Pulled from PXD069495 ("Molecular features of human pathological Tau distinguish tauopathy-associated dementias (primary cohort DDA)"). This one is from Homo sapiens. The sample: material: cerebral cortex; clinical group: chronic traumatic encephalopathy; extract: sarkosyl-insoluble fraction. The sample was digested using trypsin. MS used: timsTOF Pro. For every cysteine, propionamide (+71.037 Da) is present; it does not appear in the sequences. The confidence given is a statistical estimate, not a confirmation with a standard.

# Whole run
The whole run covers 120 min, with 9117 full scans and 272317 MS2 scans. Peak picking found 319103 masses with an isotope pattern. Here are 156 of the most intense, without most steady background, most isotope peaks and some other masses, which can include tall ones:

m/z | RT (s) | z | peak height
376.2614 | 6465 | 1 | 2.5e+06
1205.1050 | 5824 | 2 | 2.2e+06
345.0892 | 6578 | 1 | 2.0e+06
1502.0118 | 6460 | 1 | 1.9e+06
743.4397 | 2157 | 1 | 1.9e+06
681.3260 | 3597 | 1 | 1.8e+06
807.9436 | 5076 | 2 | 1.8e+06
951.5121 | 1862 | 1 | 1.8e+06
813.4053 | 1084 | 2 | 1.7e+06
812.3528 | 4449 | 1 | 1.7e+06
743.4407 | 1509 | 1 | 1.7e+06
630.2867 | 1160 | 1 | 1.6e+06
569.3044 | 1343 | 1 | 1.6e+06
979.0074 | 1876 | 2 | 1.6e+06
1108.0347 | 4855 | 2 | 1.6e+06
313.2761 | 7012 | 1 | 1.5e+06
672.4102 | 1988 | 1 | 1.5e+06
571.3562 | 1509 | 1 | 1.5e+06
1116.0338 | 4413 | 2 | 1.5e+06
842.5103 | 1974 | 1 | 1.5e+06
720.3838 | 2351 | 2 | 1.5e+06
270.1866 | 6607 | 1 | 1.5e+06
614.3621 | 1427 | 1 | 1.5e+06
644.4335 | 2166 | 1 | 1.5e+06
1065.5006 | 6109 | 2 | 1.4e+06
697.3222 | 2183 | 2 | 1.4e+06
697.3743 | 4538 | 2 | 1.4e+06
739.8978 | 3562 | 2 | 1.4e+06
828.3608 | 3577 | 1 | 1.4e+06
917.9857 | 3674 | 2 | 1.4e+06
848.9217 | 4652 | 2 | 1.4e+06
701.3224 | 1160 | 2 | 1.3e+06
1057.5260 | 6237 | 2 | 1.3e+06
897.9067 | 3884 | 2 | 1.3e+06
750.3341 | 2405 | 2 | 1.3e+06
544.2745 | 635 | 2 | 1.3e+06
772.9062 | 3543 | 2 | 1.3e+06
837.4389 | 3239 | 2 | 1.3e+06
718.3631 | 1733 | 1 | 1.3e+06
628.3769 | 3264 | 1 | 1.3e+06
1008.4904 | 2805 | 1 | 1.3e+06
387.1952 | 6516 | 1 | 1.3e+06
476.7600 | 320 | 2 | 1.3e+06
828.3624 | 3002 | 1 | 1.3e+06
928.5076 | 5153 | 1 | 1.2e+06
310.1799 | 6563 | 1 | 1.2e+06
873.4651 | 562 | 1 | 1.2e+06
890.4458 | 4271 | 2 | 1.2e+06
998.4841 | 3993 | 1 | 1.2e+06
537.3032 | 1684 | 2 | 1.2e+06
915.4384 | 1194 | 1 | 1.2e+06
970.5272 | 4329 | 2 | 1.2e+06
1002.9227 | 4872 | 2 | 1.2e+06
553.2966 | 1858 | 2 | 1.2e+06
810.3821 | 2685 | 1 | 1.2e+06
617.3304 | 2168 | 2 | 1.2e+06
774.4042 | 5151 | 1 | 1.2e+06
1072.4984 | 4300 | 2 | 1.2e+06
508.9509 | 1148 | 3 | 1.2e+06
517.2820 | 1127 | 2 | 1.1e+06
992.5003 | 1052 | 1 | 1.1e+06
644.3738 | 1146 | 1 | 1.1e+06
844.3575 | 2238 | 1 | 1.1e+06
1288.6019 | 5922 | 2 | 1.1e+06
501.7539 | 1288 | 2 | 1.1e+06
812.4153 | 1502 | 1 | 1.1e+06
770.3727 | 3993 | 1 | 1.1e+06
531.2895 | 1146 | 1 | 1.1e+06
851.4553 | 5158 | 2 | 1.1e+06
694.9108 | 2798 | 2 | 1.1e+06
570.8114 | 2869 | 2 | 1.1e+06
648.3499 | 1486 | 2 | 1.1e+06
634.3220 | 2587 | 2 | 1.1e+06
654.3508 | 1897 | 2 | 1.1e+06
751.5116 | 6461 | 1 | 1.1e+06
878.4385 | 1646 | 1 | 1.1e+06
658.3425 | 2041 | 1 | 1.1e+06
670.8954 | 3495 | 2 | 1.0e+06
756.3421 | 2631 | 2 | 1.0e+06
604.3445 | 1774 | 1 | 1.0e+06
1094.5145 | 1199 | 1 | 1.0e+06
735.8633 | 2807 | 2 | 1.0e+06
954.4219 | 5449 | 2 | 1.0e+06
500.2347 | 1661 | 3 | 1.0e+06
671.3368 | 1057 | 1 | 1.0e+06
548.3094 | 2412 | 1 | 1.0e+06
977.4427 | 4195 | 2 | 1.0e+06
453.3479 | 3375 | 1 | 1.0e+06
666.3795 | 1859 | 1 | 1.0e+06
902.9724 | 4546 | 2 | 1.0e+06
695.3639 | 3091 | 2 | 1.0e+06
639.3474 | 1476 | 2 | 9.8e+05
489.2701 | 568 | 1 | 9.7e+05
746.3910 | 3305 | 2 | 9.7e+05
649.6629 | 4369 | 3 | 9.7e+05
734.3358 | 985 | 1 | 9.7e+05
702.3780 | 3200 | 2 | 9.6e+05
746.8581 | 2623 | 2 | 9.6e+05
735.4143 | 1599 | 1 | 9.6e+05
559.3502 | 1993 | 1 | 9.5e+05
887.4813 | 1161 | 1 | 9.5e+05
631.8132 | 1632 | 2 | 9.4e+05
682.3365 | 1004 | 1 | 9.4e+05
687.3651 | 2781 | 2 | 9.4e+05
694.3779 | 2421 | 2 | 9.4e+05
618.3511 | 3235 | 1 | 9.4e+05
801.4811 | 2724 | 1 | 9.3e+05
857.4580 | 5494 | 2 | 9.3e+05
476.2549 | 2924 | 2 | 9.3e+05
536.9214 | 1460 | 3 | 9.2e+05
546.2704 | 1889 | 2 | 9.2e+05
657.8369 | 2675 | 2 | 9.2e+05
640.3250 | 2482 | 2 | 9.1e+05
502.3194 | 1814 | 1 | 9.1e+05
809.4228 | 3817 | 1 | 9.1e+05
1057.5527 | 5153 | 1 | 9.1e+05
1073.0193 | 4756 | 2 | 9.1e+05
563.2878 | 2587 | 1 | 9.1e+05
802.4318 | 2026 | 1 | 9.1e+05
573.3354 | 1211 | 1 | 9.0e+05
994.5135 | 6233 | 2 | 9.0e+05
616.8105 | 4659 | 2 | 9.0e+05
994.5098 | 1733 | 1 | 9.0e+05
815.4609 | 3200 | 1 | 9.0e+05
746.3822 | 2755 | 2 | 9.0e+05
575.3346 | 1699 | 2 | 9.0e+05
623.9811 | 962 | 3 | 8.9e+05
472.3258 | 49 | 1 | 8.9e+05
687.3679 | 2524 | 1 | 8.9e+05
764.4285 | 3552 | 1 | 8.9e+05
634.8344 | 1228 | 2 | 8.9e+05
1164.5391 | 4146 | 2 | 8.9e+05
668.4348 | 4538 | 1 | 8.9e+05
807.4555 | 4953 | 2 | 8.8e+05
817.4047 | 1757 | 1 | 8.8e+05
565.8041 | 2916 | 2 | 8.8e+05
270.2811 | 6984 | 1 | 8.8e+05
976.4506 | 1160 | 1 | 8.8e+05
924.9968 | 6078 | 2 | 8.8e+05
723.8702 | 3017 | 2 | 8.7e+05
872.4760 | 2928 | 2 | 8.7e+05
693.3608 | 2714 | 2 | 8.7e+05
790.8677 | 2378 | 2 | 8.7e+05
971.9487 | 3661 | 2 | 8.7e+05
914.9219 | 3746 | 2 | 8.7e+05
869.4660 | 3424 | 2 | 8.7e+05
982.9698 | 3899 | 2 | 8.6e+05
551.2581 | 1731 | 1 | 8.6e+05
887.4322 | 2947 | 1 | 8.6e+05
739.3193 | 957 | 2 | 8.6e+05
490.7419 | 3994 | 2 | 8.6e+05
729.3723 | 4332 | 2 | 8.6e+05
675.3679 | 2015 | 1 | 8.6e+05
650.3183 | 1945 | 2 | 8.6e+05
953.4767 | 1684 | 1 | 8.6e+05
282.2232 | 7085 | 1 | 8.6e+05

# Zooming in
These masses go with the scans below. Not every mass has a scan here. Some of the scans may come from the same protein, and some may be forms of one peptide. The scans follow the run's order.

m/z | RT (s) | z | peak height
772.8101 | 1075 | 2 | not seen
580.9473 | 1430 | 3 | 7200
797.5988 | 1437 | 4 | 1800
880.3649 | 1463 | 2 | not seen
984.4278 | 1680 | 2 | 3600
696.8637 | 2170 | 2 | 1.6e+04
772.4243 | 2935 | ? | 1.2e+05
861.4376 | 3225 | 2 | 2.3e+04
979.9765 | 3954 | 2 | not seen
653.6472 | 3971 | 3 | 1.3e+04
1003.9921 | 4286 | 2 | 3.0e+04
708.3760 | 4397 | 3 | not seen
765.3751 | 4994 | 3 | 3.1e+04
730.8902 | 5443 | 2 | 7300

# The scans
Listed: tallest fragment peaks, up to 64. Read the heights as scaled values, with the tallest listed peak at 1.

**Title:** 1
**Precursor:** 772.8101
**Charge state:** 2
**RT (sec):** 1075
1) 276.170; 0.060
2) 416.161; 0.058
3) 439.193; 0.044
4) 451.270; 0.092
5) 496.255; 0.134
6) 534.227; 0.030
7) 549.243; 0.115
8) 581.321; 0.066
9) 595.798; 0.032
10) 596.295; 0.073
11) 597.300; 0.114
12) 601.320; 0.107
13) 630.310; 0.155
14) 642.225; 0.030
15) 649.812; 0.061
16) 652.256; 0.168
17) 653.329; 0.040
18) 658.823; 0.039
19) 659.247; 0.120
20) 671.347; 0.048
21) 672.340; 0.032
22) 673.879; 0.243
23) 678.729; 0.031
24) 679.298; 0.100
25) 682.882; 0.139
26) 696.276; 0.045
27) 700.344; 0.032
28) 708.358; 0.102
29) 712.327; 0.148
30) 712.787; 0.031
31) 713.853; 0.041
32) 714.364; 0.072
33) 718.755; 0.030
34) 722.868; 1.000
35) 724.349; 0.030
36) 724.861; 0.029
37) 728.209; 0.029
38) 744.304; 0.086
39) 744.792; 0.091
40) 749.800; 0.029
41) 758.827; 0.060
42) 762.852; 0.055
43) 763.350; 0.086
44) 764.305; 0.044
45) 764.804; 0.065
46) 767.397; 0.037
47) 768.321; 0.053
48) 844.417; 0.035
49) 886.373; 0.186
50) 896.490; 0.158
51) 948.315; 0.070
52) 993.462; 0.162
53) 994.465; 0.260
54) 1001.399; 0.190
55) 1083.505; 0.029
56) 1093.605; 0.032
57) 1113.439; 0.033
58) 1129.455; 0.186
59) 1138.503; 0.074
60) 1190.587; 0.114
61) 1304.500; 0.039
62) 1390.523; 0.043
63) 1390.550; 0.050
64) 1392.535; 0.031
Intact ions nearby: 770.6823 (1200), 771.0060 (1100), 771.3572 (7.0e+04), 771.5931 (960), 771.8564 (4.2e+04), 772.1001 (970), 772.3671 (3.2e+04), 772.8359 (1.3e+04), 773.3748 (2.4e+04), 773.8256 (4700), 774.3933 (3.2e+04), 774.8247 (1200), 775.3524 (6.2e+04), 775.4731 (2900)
Candidates, best first:
* GPSCQDCDTGYTR, probability 99%
Source protein: Basement membrane-specific heparan sulfate proteoglycan core protein (HSPG2, P98160)
Marked peaks: 276.170 is y2+ | 496.255 is y4+ | 597.300 is y5+ | 712.327 is y6+ | 886.373 is y7+ | 1001.399 is y8+ | 1129.455 is y9+ | 652.256 is y10++ | 1390.550 is y11+ | 744.304 is y12++ | 416.161 is b4+ | 659.247 is b6+ | 948.315 is b8+ | 642.225 is b6-NH3+ | 764.305 is p-NH3++ | 764.804 is p-NH3++ 13C

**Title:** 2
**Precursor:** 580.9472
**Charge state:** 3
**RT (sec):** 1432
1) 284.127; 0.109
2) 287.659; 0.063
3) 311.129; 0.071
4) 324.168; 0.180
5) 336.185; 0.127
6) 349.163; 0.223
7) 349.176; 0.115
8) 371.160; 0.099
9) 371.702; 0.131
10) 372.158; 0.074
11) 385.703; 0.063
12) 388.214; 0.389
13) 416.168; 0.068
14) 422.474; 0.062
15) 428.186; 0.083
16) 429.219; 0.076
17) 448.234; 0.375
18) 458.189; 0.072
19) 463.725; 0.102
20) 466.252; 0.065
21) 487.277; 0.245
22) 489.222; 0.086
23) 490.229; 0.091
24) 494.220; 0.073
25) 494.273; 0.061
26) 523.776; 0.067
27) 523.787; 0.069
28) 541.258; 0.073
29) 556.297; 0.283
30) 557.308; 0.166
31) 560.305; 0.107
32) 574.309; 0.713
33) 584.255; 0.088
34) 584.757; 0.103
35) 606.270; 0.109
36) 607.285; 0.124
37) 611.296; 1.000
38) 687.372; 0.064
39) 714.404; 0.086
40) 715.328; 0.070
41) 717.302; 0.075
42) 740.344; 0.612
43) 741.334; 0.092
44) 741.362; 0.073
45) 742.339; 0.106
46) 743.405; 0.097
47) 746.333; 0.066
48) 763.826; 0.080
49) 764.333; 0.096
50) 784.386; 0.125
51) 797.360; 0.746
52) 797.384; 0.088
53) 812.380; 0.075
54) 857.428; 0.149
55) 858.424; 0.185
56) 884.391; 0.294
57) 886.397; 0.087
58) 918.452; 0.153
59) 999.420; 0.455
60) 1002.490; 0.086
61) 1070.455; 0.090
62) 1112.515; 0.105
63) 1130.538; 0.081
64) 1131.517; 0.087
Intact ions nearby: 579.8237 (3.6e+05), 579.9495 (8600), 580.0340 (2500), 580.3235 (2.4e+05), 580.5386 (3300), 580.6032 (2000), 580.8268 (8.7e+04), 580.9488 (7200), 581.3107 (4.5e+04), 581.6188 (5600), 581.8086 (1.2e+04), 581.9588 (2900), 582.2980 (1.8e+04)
Candidates, best first:
* LHHVSPADSGEYVCR, probability 99%
Source protein: Basement membrane-specific heparan sulfate proteoglycan core protein (HSPG2, P98160)
Marked peaks: 349.163 is y2+ | 448.234 is y3+ | 611.296 is y4+ | 740.344 is y5+ | 797.360 is y6+ | 884.391 is y7+ | 999.420 is y8+ | 1070.455 is y9+ | 584.255 is y10++ | 388.214 is b3+ | 487.277 is b4+ | 574.309 is b5+ | 287.659 is b5++ | 336.185 is b6++ | 371.702 is b7++ | 857.428 is b8+ | 429.219 is b8++ | 1130.538 is b11+ | 556.297 is b5-H2O+ | 463.725 is b9-H2O++ | 1112.515 is b11-H2O+ | 324.168 is int HVS | 584.757 is y10++ 13C

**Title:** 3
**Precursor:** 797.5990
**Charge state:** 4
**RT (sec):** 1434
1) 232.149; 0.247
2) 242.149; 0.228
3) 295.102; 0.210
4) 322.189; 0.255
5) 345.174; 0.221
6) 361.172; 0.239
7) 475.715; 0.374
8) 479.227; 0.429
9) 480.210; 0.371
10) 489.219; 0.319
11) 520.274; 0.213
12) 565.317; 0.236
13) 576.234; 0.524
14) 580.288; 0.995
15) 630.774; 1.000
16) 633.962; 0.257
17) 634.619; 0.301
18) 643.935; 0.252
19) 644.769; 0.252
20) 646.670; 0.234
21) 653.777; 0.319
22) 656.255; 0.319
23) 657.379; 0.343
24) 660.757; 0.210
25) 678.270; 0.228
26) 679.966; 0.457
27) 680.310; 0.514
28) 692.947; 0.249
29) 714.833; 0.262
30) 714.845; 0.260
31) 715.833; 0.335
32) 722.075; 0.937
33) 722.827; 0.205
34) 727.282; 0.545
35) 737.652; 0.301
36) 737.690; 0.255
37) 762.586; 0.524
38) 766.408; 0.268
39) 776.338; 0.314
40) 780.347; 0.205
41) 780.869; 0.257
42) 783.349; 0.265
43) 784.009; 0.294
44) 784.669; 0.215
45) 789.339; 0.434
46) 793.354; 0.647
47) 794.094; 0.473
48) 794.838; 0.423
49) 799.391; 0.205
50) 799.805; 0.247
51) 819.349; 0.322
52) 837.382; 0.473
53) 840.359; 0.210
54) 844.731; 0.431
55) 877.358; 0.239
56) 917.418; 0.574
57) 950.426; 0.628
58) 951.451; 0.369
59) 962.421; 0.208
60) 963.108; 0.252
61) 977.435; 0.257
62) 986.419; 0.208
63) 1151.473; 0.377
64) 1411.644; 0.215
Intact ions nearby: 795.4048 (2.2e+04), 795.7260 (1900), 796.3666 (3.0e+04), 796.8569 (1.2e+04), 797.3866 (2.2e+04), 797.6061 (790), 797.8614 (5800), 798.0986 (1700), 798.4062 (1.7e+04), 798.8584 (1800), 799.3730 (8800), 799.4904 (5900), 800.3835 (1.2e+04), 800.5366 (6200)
Candidates, best first:
* CEHSQALHCHPEACGPDATCVNRPDGR, probability 90%
Source protein: Basement membrane-specific heparan sulfate proteoglycan core protein (HSPG2, P98160)
Marked peaks: 580.288 is y10++ | 714.833 is y13++ | 837.382 is y15++ | 950.426 is y17++ | 633.962 is y17+++ | 737.652 is y19+++ | 783.349 is y20+++ | 844.731 is y22+++ | 656.255 is b5+ | 727.282 is b6+ | 840.359 is b7+ | 977.435 is b8+ | 489.219 is b8++ | 1151.473 is b9+ | 576.234 is b9++ | 644.769 is b10++ | 1411.644 is y13-NH3+ | 480.210 is b8-H2O++ | 793.354 is p-NH3++++ | 322.189 is int ALH

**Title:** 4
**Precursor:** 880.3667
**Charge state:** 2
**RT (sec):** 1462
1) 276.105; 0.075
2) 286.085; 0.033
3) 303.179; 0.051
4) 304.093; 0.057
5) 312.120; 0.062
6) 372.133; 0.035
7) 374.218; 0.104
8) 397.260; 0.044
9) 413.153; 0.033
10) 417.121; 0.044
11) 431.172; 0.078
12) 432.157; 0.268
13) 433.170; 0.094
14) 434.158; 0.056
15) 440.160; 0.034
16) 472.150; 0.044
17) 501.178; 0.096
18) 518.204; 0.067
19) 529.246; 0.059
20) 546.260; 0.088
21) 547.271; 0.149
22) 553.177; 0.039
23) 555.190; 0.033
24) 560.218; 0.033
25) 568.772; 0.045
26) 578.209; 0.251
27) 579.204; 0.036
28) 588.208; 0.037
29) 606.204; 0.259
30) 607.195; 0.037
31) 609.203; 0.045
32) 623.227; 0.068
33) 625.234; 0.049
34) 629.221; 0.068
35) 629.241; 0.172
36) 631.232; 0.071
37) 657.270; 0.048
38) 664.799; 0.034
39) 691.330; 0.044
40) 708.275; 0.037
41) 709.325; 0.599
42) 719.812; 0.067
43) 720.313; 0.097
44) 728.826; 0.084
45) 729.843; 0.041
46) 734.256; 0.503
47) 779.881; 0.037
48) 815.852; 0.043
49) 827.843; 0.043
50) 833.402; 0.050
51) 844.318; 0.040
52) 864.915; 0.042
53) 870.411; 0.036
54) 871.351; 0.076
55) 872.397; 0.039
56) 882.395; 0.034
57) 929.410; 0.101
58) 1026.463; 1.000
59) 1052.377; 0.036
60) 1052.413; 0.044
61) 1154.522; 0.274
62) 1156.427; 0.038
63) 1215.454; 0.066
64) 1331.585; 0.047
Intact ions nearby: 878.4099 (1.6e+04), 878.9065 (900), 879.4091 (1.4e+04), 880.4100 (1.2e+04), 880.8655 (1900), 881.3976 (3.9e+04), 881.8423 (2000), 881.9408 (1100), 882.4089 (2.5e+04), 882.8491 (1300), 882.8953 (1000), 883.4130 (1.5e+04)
Candidates, best first:
* CEQCQPGYYGDAQR, probability 99%
Source protein: Basement membrane-specific heparan sulfate proteoglycan core protein (HSPG2, P98160)
Marked peaks: 303.179 is y2+ | 374.218 is y3+ | 546.260 is y5+ | 709.325 is y6+ | 872.397 is y7+ | 929.410 is y8+ | 1026.463 is y9+ | 1154.522 is y10+ | 664.799 is y11++ | 728.826 is y12++ | 304.093 is b2+ | 432.157 is b3+ | 606.204 is b4+ | 734.256 is b5+ | 529.246 is y5-NH3+ | 719.812 is y12-H2O++ | 720.313 is y12-NH3++ | 286.085 is b2-H2O+ | 276.105 is a2+ | 578.209 is a4+ | 871.351 is p-H2O++ | 431.172 is int QCQ | 560.218 is int EQCQ

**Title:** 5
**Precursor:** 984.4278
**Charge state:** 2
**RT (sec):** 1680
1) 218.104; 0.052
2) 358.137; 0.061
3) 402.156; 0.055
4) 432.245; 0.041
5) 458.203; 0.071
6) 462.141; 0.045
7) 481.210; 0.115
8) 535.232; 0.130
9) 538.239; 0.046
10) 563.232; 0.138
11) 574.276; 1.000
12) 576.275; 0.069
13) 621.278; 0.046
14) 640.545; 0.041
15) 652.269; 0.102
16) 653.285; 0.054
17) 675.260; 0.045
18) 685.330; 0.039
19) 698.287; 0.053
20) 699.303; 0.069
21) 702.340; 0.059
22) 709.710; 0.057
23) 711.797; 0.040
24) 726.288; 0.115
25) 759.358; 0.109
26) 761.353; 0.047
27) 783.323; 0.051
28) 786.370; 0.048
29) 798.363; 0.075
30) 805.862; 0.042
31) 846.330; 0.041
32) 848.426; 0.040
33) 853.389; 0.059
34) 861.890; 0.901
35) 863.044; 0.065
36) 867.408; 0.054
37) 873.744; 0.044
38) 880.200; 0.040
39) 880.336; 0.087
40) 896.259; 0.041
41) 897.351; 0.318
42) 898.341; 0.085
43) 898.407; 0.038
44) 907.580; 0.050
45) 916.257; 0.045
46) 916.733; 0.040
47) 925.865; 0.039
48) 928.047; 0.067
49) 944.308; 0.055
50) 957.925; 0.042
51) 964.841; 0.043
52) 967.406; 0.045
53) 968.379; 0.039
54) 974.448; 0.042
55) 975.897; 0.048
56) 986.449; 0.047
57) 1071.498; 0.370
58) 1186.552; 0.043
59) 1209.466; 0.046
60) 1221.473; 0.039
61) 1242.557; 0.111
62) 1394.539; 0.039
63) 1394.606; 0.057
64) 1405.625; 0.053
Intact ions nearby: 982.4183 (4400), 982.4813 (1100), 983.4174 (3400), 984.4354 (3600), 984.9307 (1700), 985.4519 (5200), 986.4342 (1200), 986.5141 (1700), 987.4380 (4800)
Candidates, best first:
* CAPGYYGNPSQGQPCQR, probability 99%
Source protein: Basement membrane-specific heparan sulfate proteoglycan core protein (HSPG2, P98160)
Marked peaks: 574.276 is y4+ | 702.340 is y5+ | 759.358 is y6+ | 974.448 is y8+ | 1071.498 is y9+ | 1242.557 is y11+ | 1405.625 is y12+ | 861.890 is y15++ | 563.232 is b5+ | 726.288 is b6+ | 783.323 is b7+ | 897.351 is b8+ | 1394.606 is b13+ | 853.389 is y15-NH3++ | 880.336 is b8-NH3+ | 535.232 is a5+ | 975.897 is p-NH3++ | 481.210 is int PGYY | 652.269 is int PGYYGN

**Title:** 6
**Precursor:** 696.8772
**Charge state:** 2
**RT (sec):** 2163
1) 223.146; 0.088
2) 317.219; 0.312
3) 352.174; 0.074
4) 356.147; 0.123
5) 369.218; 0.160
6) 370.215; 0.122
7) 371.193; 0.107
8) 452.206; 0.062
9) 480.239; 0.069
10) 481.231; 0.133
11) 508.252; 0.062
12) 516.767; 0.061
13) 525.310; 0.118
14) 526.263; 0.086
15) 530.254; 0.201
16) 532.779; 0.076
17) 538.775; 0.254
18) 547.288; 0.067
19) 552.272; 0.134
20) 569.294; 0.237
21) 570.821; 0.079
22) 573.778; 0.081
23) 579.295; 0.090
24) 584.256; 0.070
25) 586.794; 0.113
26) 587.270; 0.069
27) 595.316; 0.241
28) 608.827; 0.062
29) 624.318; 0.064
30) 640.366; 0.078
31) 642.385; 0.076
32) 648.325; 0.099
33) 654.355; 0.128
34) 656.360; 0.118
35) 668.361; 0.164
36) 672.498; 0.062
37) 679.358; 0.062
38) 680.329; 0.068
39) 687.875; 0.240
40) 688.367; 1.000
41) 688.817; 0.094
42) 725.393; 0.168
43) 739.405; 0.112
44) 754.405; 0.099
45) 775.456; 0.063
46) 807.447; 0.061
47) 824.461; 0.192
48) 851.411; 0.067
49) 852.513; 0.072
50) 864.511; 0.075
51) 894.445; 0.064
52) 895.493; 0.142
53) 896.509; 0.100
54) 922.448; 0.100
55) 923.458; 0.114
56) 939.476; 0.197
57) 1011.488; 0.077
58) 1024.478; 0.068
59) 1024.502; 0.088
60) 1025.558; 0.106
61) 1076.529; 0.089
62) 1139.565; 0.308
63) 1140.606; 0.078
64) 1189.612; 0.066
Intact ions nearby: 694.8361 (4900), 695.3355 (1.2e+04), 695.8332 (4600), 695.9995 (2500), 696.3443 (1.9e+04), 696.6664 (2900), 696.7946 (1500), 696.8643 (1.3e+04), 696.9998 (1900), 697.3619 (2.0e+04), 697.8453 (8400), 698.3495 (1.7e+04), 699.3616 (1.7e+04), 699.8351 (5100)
Candidates, best first:
* SAEPLALGRWHR, probability 90%
Source protein: Basement membrane-specific heparan sulfate proteoglycan core protein (HSPG2, P98160)
Marked peaks: 654.355 is y4+ | 824.461 is y6+ | 569.294 is b6+ | 739.405 is b8+ | 895.493 is b9+ | 481.231 is y3-NH3+ | 807.447 is y6-NH3+ | 608.827 is y10-H2O++ | 480.239 is b5-H2O+ | 532.779 is b10-NH3++ | 687.875 is p-H2O++ | 688.367 is p-NH3++

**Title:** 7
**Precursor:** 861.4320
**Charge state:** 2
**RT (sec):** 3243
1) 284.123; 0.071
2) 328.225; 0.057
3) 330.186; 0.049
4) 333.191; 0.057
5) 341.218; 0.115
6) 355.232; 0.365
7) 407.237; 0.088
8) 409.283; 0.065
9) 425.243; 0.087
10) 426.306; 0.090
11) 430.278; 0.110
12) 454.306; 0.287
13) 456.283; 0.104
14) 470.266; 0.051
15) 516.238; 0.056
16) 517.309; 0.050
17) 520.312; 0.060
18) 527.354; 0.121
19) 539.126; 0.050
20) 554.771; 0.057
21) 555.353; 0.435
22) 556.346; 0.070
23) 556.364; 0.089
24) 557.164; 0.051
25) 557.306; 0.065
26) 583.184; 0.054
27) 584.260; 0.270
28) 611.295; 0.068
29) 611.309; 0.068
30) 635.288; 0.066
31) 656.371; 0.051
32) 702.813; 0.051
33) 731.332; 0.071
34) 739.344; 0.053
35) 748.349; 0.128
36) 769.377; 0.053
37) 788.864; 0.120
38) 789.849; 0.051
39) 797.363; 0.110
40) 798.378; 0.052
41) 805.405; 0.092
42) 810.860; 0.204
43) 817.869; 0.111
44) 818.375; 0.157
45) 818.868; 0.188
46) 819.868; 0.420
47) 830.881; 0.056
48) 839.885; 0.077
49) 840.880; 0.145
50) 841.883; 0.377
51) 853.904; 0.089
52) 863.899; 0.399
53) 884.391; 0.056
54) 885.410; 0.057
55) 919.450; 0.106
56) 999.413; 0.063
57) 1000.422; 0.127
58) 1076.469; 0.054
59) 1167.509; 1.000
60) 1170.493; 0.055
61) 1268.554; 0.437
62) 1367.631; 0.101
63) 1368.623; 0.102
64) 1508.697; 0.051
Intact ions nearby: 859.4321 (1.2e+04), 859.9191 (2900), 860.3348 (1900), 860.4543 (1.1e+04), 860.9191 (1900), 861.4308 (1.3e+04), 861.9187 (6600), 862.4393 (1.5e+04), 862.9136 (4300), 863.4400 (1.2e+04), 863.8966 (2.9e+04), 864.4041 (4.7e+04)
Candidates, best first:
* LLQVTPADSGEYVCR, probability 99%
Source protein: Basement membrane-specific heparan sulfate proteoglycan core protein (HSPG2, P98160)
Marked peaks: 611.295 is y4+ | 797.363 is y6+ | 884.391 is y7+ | 999.413 is y8+ | 1167.509 is y10+ | 584.260 is y10++ | 1268.554 is y11+ | 1367.631 is y12+ | 748.349 is y13++ | 355.232 is b3+ | 454.306 is b4+ | 555.353 is b5+ | 739.344 is y13-H2O++ | 426.306 is a4+ | 527.354 is a5+ | 284.123 is int PAD | 341.218 is int LQV | 1368.623 is y12+ 13C

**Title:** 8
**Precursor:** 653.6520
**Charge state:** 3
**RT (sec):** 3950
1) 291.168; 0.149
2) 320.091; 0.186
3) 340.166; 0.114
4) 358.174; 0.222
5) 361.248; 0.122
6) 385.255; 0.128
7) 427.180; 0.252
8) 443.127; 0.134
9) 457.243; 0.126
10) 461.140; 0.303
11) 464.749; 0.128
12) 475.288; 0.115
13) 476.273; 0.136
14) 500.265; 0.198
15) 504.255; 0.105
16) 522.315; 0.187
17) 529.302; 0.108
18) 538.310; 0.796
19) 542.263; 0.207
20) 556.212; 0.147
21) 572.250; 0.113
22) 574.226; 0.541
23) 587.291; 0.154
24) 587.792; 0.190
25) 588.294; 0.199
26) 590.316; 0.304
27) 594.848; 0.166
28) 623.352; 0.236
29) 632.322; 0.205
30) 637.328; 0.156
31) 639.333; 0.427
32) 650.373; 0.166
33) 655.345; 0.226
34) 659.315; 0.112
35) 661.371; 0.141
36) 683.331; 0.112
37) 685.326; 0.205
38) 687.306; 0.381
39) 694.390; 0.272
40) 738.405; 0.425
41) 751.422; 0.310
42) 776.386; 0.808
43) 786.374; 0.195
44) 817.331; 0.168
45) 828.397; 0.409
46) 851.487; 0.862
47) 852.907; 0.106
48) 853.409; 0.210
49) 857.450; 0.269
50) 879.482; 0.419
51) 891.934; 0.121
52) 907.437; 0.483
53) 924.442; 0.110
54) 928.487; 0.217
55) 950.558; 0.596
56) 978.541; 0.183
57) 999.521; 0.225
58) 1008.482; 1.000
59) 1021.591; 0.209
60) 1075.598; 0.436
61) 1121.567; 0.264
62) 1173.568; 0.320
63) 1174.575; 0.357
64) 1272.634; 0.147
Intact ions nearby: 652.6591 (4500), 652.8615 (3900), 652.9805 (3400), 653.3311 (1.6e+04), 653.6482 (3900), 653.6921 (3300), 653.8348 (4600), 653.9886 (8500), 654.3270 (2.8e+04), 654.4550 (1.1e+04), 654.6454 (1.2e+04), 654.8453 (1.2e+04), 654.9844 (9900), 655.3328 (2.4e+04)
Candidates, best first:
* [+27.9949]-IEGDMIVCAAYAHELPK, probability 80%
Source protein: Large ribosomal subunit protein uL18 (RPL5, P46777), if the peptide is right
Marked peaks: 623.352 is y5+ | 694.390 is y6+ | 857.450 is y7+ | 928.487 is y8+ | 464.749 is y8++ | 999.521 is y9+ | 500.265 is y9++ | 1173.568 is y10+ | 587.291 is y10++ | 1272.634 is y11+ | 574.226 is b5+ | 687.306 is b6+ | 786.374 is b7+ | 556.212 is b5-H2O+ | 587.792 is y10++ 13C | 588.294 is y10++ 13C2 | 1174.575 is y10+ 13C

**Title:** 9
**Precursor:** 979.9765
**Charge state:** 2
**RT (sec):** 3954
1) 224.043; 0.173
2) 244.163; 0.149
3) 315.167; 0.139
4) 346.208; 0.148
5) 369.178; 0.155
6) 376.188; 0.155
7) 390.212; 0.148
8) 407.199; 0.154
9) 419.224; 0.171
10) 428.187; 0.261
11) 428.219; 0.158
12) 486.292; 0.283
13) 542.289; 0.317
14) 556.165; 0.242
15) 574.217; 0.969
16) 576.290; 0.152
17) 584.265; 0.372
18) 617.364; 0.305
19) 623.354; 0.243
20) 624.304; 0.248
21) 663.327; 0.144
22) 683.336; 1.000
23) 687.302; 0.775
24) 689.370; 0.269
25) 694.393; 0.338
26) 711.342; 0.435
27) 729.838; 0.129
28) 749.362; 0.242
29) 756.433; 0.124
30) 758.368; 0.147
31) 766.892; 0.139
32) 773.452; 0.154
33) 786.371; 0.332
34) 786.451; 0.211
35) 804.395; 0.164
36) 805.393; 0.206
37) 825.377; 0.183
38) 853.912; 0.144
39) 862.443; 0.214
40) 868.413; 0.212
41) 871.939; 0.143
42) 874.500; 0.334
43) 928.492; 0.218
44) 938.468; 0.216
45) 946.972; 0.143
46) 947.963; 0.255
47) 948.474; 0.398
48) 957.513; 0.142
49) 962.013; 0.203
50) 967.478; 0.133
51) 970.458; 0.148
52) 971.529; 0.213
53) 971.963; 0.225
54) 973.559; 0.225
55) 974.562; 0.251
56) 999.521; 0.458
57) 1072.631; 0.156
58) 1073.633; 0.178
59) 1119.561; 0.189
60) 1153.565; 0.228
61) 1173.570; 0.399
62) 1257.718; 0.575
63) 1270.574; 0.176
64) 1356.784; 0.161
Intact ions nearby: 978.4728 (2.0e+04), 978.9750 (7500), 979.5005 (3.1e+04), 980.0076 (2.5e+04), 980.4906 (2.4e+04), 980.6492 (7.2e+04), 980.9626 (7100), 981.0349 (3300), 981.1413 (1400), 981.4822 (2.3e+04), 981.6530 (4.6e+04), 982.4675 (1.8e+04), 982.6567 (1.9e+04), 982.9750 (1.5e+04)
Candidates, best first:
* [+27.9949]-IEGDMIVCAAYAHELPK, probability 90%
Source protein: Large ribosomal subunit protein uL18 (RPL5, P46777)
Marked peaks: 244.163 is y2+ | 486.292 is y4+ | 623.354 is y5+ | 694.393 is y6+ | 928.492 is y8+ | 999.521 is y9+ | 1173.570 is y10+ | 574.217 is b5+ | 687.302 is b6+ | 786.371 is b7+

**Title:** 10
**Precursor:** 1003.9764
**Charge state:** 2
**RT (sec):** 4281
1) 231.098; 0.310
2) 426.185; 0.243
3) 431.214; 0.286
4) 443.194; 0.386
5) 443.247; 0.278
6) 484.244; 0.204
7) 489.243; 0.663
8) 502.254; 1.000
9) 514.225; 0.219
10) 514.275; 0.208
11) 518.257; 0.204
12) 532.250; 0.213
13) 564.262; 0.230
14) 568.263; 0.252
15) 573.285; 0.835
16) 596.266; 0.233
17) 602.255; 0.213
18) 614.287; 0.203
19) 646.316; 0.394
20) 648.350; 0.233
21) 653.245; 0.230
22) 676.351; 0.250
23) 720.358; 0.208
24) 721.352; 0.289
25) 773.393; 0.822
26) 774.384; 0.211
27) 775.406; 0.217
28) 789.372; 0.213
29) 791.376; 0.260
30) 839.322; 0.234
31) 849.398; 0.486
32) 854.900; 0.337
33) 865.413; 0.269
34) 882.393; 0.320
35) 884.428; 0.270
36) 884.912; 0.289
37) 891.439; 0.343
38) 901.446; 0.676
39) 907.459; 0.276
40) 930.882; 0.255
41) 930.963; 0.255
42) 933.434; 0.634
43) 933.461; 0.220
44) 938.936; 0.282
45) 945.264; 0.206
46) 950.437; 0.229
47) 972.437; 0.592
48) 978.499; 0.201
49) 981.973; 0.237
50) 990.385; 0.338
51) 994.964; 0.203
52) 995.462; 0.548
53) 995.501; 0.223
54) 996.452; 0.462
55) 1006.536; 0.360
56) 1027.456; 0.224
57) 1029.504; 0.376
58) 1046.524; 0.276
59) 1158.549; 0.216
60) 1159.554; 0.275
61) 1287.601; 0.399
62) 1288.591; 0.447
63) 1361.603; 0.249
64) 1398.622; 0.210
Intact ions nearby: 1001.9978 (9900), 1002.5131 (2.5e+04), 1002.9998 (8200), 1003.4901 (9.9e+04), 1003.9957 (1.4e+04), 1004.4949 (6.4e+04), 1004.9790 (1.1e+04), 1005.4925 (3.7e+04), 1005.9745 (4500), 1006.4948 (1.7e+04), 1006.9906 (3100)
Candidates, best first:
* MLWAAFEEQQGNINEAR, probability 99%
Source protein: Pre-mRNA-processing factor 39 (PRPF39, Q86UA1)
Marked peaks: 489.243 is y4+ | 773.393 is y7+ | 901.446 is y8+ | 1029.504 is y9+ | 1158.549 is y10+ | 1287.601 is y11+ | 431.214 is b3+ | 502.254 is b4+ | 573.285 is b5+ | 720.358 is b6+ | 849.398 is b7+ | 884.428 is y8-NH3+ | 484.244 is b4-H2O+ | 994.964 is p-H2O++ | 995.462 is p-NH3++ | 1159.554 is y10+ 13C

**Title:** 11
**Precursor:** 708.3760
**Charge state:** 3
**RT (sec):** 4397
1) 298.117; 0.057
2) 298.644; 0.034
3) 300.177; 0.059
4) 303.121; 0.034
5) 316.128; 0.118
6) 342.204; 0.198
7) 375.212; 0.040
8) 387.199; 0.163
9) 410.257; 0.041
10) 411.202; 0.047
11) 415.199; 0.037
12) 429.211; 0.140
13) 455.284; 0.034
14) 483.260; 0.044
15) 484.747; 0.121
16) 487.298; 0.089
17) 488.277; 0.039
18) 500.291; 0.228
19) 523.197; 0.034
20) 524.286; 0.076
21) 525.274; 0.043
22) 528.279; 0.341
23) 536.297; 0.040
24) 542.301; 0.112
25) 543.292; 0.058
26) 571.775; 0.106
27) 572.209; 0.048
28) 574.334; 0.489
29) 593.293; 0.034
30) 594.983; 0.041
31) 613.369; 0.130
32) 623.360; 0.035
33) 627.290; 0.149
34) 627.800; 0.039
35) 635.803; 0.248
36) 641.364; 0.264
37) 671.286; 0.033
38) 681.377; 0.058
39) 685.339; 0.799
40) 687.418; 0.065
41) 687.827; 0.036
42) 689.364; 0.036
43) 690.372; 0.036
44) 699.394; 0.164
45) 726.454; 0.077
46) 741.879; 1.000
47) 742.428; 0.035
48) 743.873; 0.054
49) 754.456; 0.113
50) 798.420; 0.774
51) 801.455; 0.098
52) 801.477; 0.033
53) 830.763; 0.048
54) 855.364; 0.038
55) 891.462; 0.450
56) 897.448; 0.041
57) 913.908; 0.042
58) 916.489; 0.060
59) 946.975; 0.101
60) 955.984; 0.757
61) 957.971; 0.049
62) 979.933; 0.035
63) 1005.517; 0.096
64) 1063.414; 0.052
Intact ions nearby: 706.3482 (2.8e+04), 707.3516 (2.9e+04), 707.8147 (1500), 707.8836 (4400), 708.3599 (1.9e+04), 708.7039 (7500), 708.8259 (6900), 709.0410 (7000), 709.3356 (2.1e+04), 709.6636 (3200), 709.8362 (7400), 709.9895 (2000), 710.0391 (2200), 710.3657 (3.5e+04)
Candidates, best first:
* LVEWIIVQCGPDVGRPDR, probability 99%
Source protein: Transgelin (TAGLN, Q01995)
Marked peaks: 387.199 is y3+ | 543.292 is y4+ | 699.394 is y6+ | 484.747 is y9++ | 571.775 is y10++ | 635.803 is y11++ | 685.339 is y12++ | 741.879 is y13++ | 798.420 is y14++ | 891.462 is y15++ | 955.984 is y16++ | 1005.517 is y17++ | 342.204 is b3+ | 528.279 is b4+ | 641.364 is b5+ | 754.456 is b6+ | 681.377 is y6-H2O+ | 627.290 is y11-NH3++ | 946.975 is y16-H2O++ | 623.360 is b5-H2O+ | 500.291 is a4+ | 613.369 is a5+ | 726.454 is a6+ | 298.117 is int EW-H2O | 316.128 is int EW | 411.202 is int EWI-H2O | 415.199 is int VEW | 429.211 is int EWI | 542.301 is int EWII

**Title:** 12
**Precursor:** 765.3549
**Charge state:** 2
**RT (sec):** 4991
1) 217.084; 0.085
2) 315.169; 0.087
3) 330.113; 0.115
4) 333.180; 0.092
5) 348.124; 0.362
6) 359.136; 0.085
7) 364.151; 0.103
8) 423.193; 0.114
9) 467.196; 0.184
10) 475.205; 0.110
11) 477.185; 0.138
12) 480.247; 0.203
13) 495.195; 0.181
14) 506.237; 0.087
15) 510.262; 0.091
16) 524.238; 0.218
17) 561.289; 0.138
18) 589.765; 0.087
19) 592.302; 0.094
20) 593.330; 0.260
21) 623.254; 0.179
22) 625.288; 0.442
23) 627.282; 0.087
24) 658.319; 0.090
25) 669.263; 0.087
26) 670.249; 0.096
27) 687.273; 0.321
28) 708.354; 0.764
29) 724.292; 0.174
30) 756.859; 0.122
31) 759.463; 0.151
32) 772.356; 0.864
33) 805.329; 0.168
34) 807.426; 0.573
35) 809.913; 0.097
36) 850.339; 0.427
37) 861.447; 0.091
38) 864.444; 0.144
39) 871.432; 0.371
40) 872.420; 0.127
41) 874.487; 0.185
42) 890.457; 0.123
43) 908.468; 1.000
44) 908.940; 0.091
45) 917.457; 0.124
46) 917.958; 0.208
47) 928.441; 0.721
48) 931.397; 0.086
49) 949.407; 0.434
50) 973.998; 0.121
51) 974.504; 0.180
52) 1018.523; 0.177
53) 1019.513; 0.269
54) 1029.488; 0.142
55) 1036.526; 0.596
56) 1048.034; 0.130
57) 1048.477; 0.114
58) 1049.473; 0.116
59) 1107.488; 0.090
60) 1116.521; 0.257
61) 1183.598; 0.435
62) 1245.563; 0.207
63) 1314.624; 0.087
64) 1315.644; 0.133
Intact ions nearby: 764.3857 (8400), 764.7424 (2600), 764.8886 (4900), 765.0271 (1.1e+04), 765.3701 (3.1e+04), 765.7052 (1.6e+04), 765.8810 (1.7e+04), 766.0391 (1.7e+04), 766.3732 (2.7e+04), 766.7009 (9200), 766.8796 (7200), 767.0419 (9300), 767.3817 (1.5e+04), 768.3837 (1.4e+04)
Candidates, best first: unknown

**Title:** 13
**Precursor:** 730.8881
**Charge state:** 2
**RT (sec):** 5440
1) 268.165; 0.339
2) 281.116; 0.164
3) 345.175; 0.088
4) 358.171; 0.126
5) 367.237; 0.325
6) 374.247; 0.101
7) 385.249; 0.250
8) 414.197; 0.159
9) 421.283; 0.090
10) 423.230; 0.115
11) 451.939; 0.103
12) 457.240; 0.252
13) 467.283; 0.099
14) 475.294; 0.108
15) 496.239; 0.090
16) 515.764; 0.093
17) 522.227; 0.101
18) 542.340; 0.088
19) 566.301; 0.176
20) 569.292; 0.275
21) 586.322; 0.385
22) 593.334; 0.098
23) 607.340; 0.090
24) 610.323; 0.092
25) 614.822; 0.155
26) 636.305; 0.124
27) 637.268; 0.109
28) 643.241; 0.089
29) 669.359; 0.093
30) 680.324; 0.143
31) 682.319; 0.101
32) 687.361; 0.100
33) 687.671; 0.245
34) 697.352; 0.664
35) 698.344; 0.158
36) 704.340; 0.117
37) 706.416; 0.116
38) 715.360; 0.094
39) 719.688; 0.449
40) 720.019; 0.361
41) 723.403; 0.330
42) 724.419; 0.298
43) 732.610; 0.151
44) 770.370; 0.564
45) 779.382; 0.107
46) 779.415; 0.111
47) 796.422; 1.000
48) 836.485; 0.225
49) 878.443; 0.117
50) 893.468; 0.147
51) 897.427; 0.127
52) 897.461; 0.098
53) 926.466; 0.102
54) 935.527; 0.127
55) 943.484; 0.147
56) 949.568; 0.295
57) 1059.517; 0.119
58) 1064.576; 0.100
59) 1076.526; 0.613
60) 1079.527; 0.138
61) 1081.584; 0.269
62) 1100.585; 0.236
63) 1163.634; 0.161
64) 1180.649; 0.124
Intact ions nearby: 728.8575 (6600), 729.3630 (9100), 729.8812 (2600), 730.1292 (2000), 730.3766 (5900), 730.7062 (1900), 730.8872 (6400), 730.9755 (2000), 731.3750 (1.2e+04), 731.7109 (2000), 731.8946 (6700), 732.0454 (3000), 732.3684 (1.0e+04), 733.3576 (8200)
Candidates, best first:
* ALTVPELTQQVFD, probability 80%
Source protein: Tubulin beta chain (TUBB, P07437), if the peptide is right
Marked peaks: 281.116 is y2+ | 636.305 is y5+ | 1076.526 is y9+ | 385.249 is b4+ | 724.419 is b7+ | 1081.584 is b10+ | 1180.649 is b11+ | 1059.517 is y9-NH3+ | 268.165 is b3-H2O+ | 367.237 is b4-H2O+ | 593.334 is b6-H2O+ | 706.416 is b7-H2O+ | 935.527 is b9-H2O+ | 1064.576 is b10-NH3+ | 1163.634 is b11-NH3+ | 358.171 is int TQQ | 457.240 is int TQQV | 569.292 is int PELTQ | 697.352 is int PELTQQ

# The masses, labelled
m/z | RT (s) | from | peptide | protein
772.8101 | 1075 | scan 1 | GPSCQDCDTGYTR | HSPG2
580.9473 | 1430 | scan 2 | LHHVSPADSGEYVCR | HSPG2
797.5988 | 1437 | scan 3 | CEHSQALHCHPEACGPDATCVNRPDGR | HSPG2
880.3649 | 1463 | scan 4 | CEQCQPGYYGDAQR | HSPG2
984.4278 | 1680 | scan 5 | CAPGYYGNPSQGQPCQR | HSPG2
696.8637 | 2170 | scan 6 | SAEPLALGRWHR | HSPG2
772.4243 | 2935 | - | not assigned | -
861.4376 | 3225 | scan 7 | LLQVTPADSGEYVCR | HSPG2
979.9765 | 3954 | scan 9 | [+27.9949]-IEGDMIVCAAYAHELPK | RPL5
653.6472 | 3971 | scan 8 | [+27.9949]-IEGDMIVCAAYAHELPK (uncertain) | RPL5, if the peptide is right
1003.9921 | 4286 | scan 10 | MLWAAFEEQQGNINEAR | PRPF39
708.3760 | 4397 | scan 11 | LVEWIIVQCGPDVGRPDR | TAGLN
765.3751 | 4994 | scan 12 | not assigned | -
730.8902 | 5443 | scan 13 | ALTVPELTQQVFD (uncertain) | TUBB, if the peptide is right

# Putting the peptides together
- Scans 1, 2, 3, 4, 5, 6 and 7: 7 peptides of Basement membrane-specific heparan sulfate proteoglycan core protein (HSPG2, P98160). These scans cover residues 1134-1146, 1187-1200, 1249-1265, 2490-2504, 2780-2794, 3880-3906 and 4004-4015 of its 4391 residues.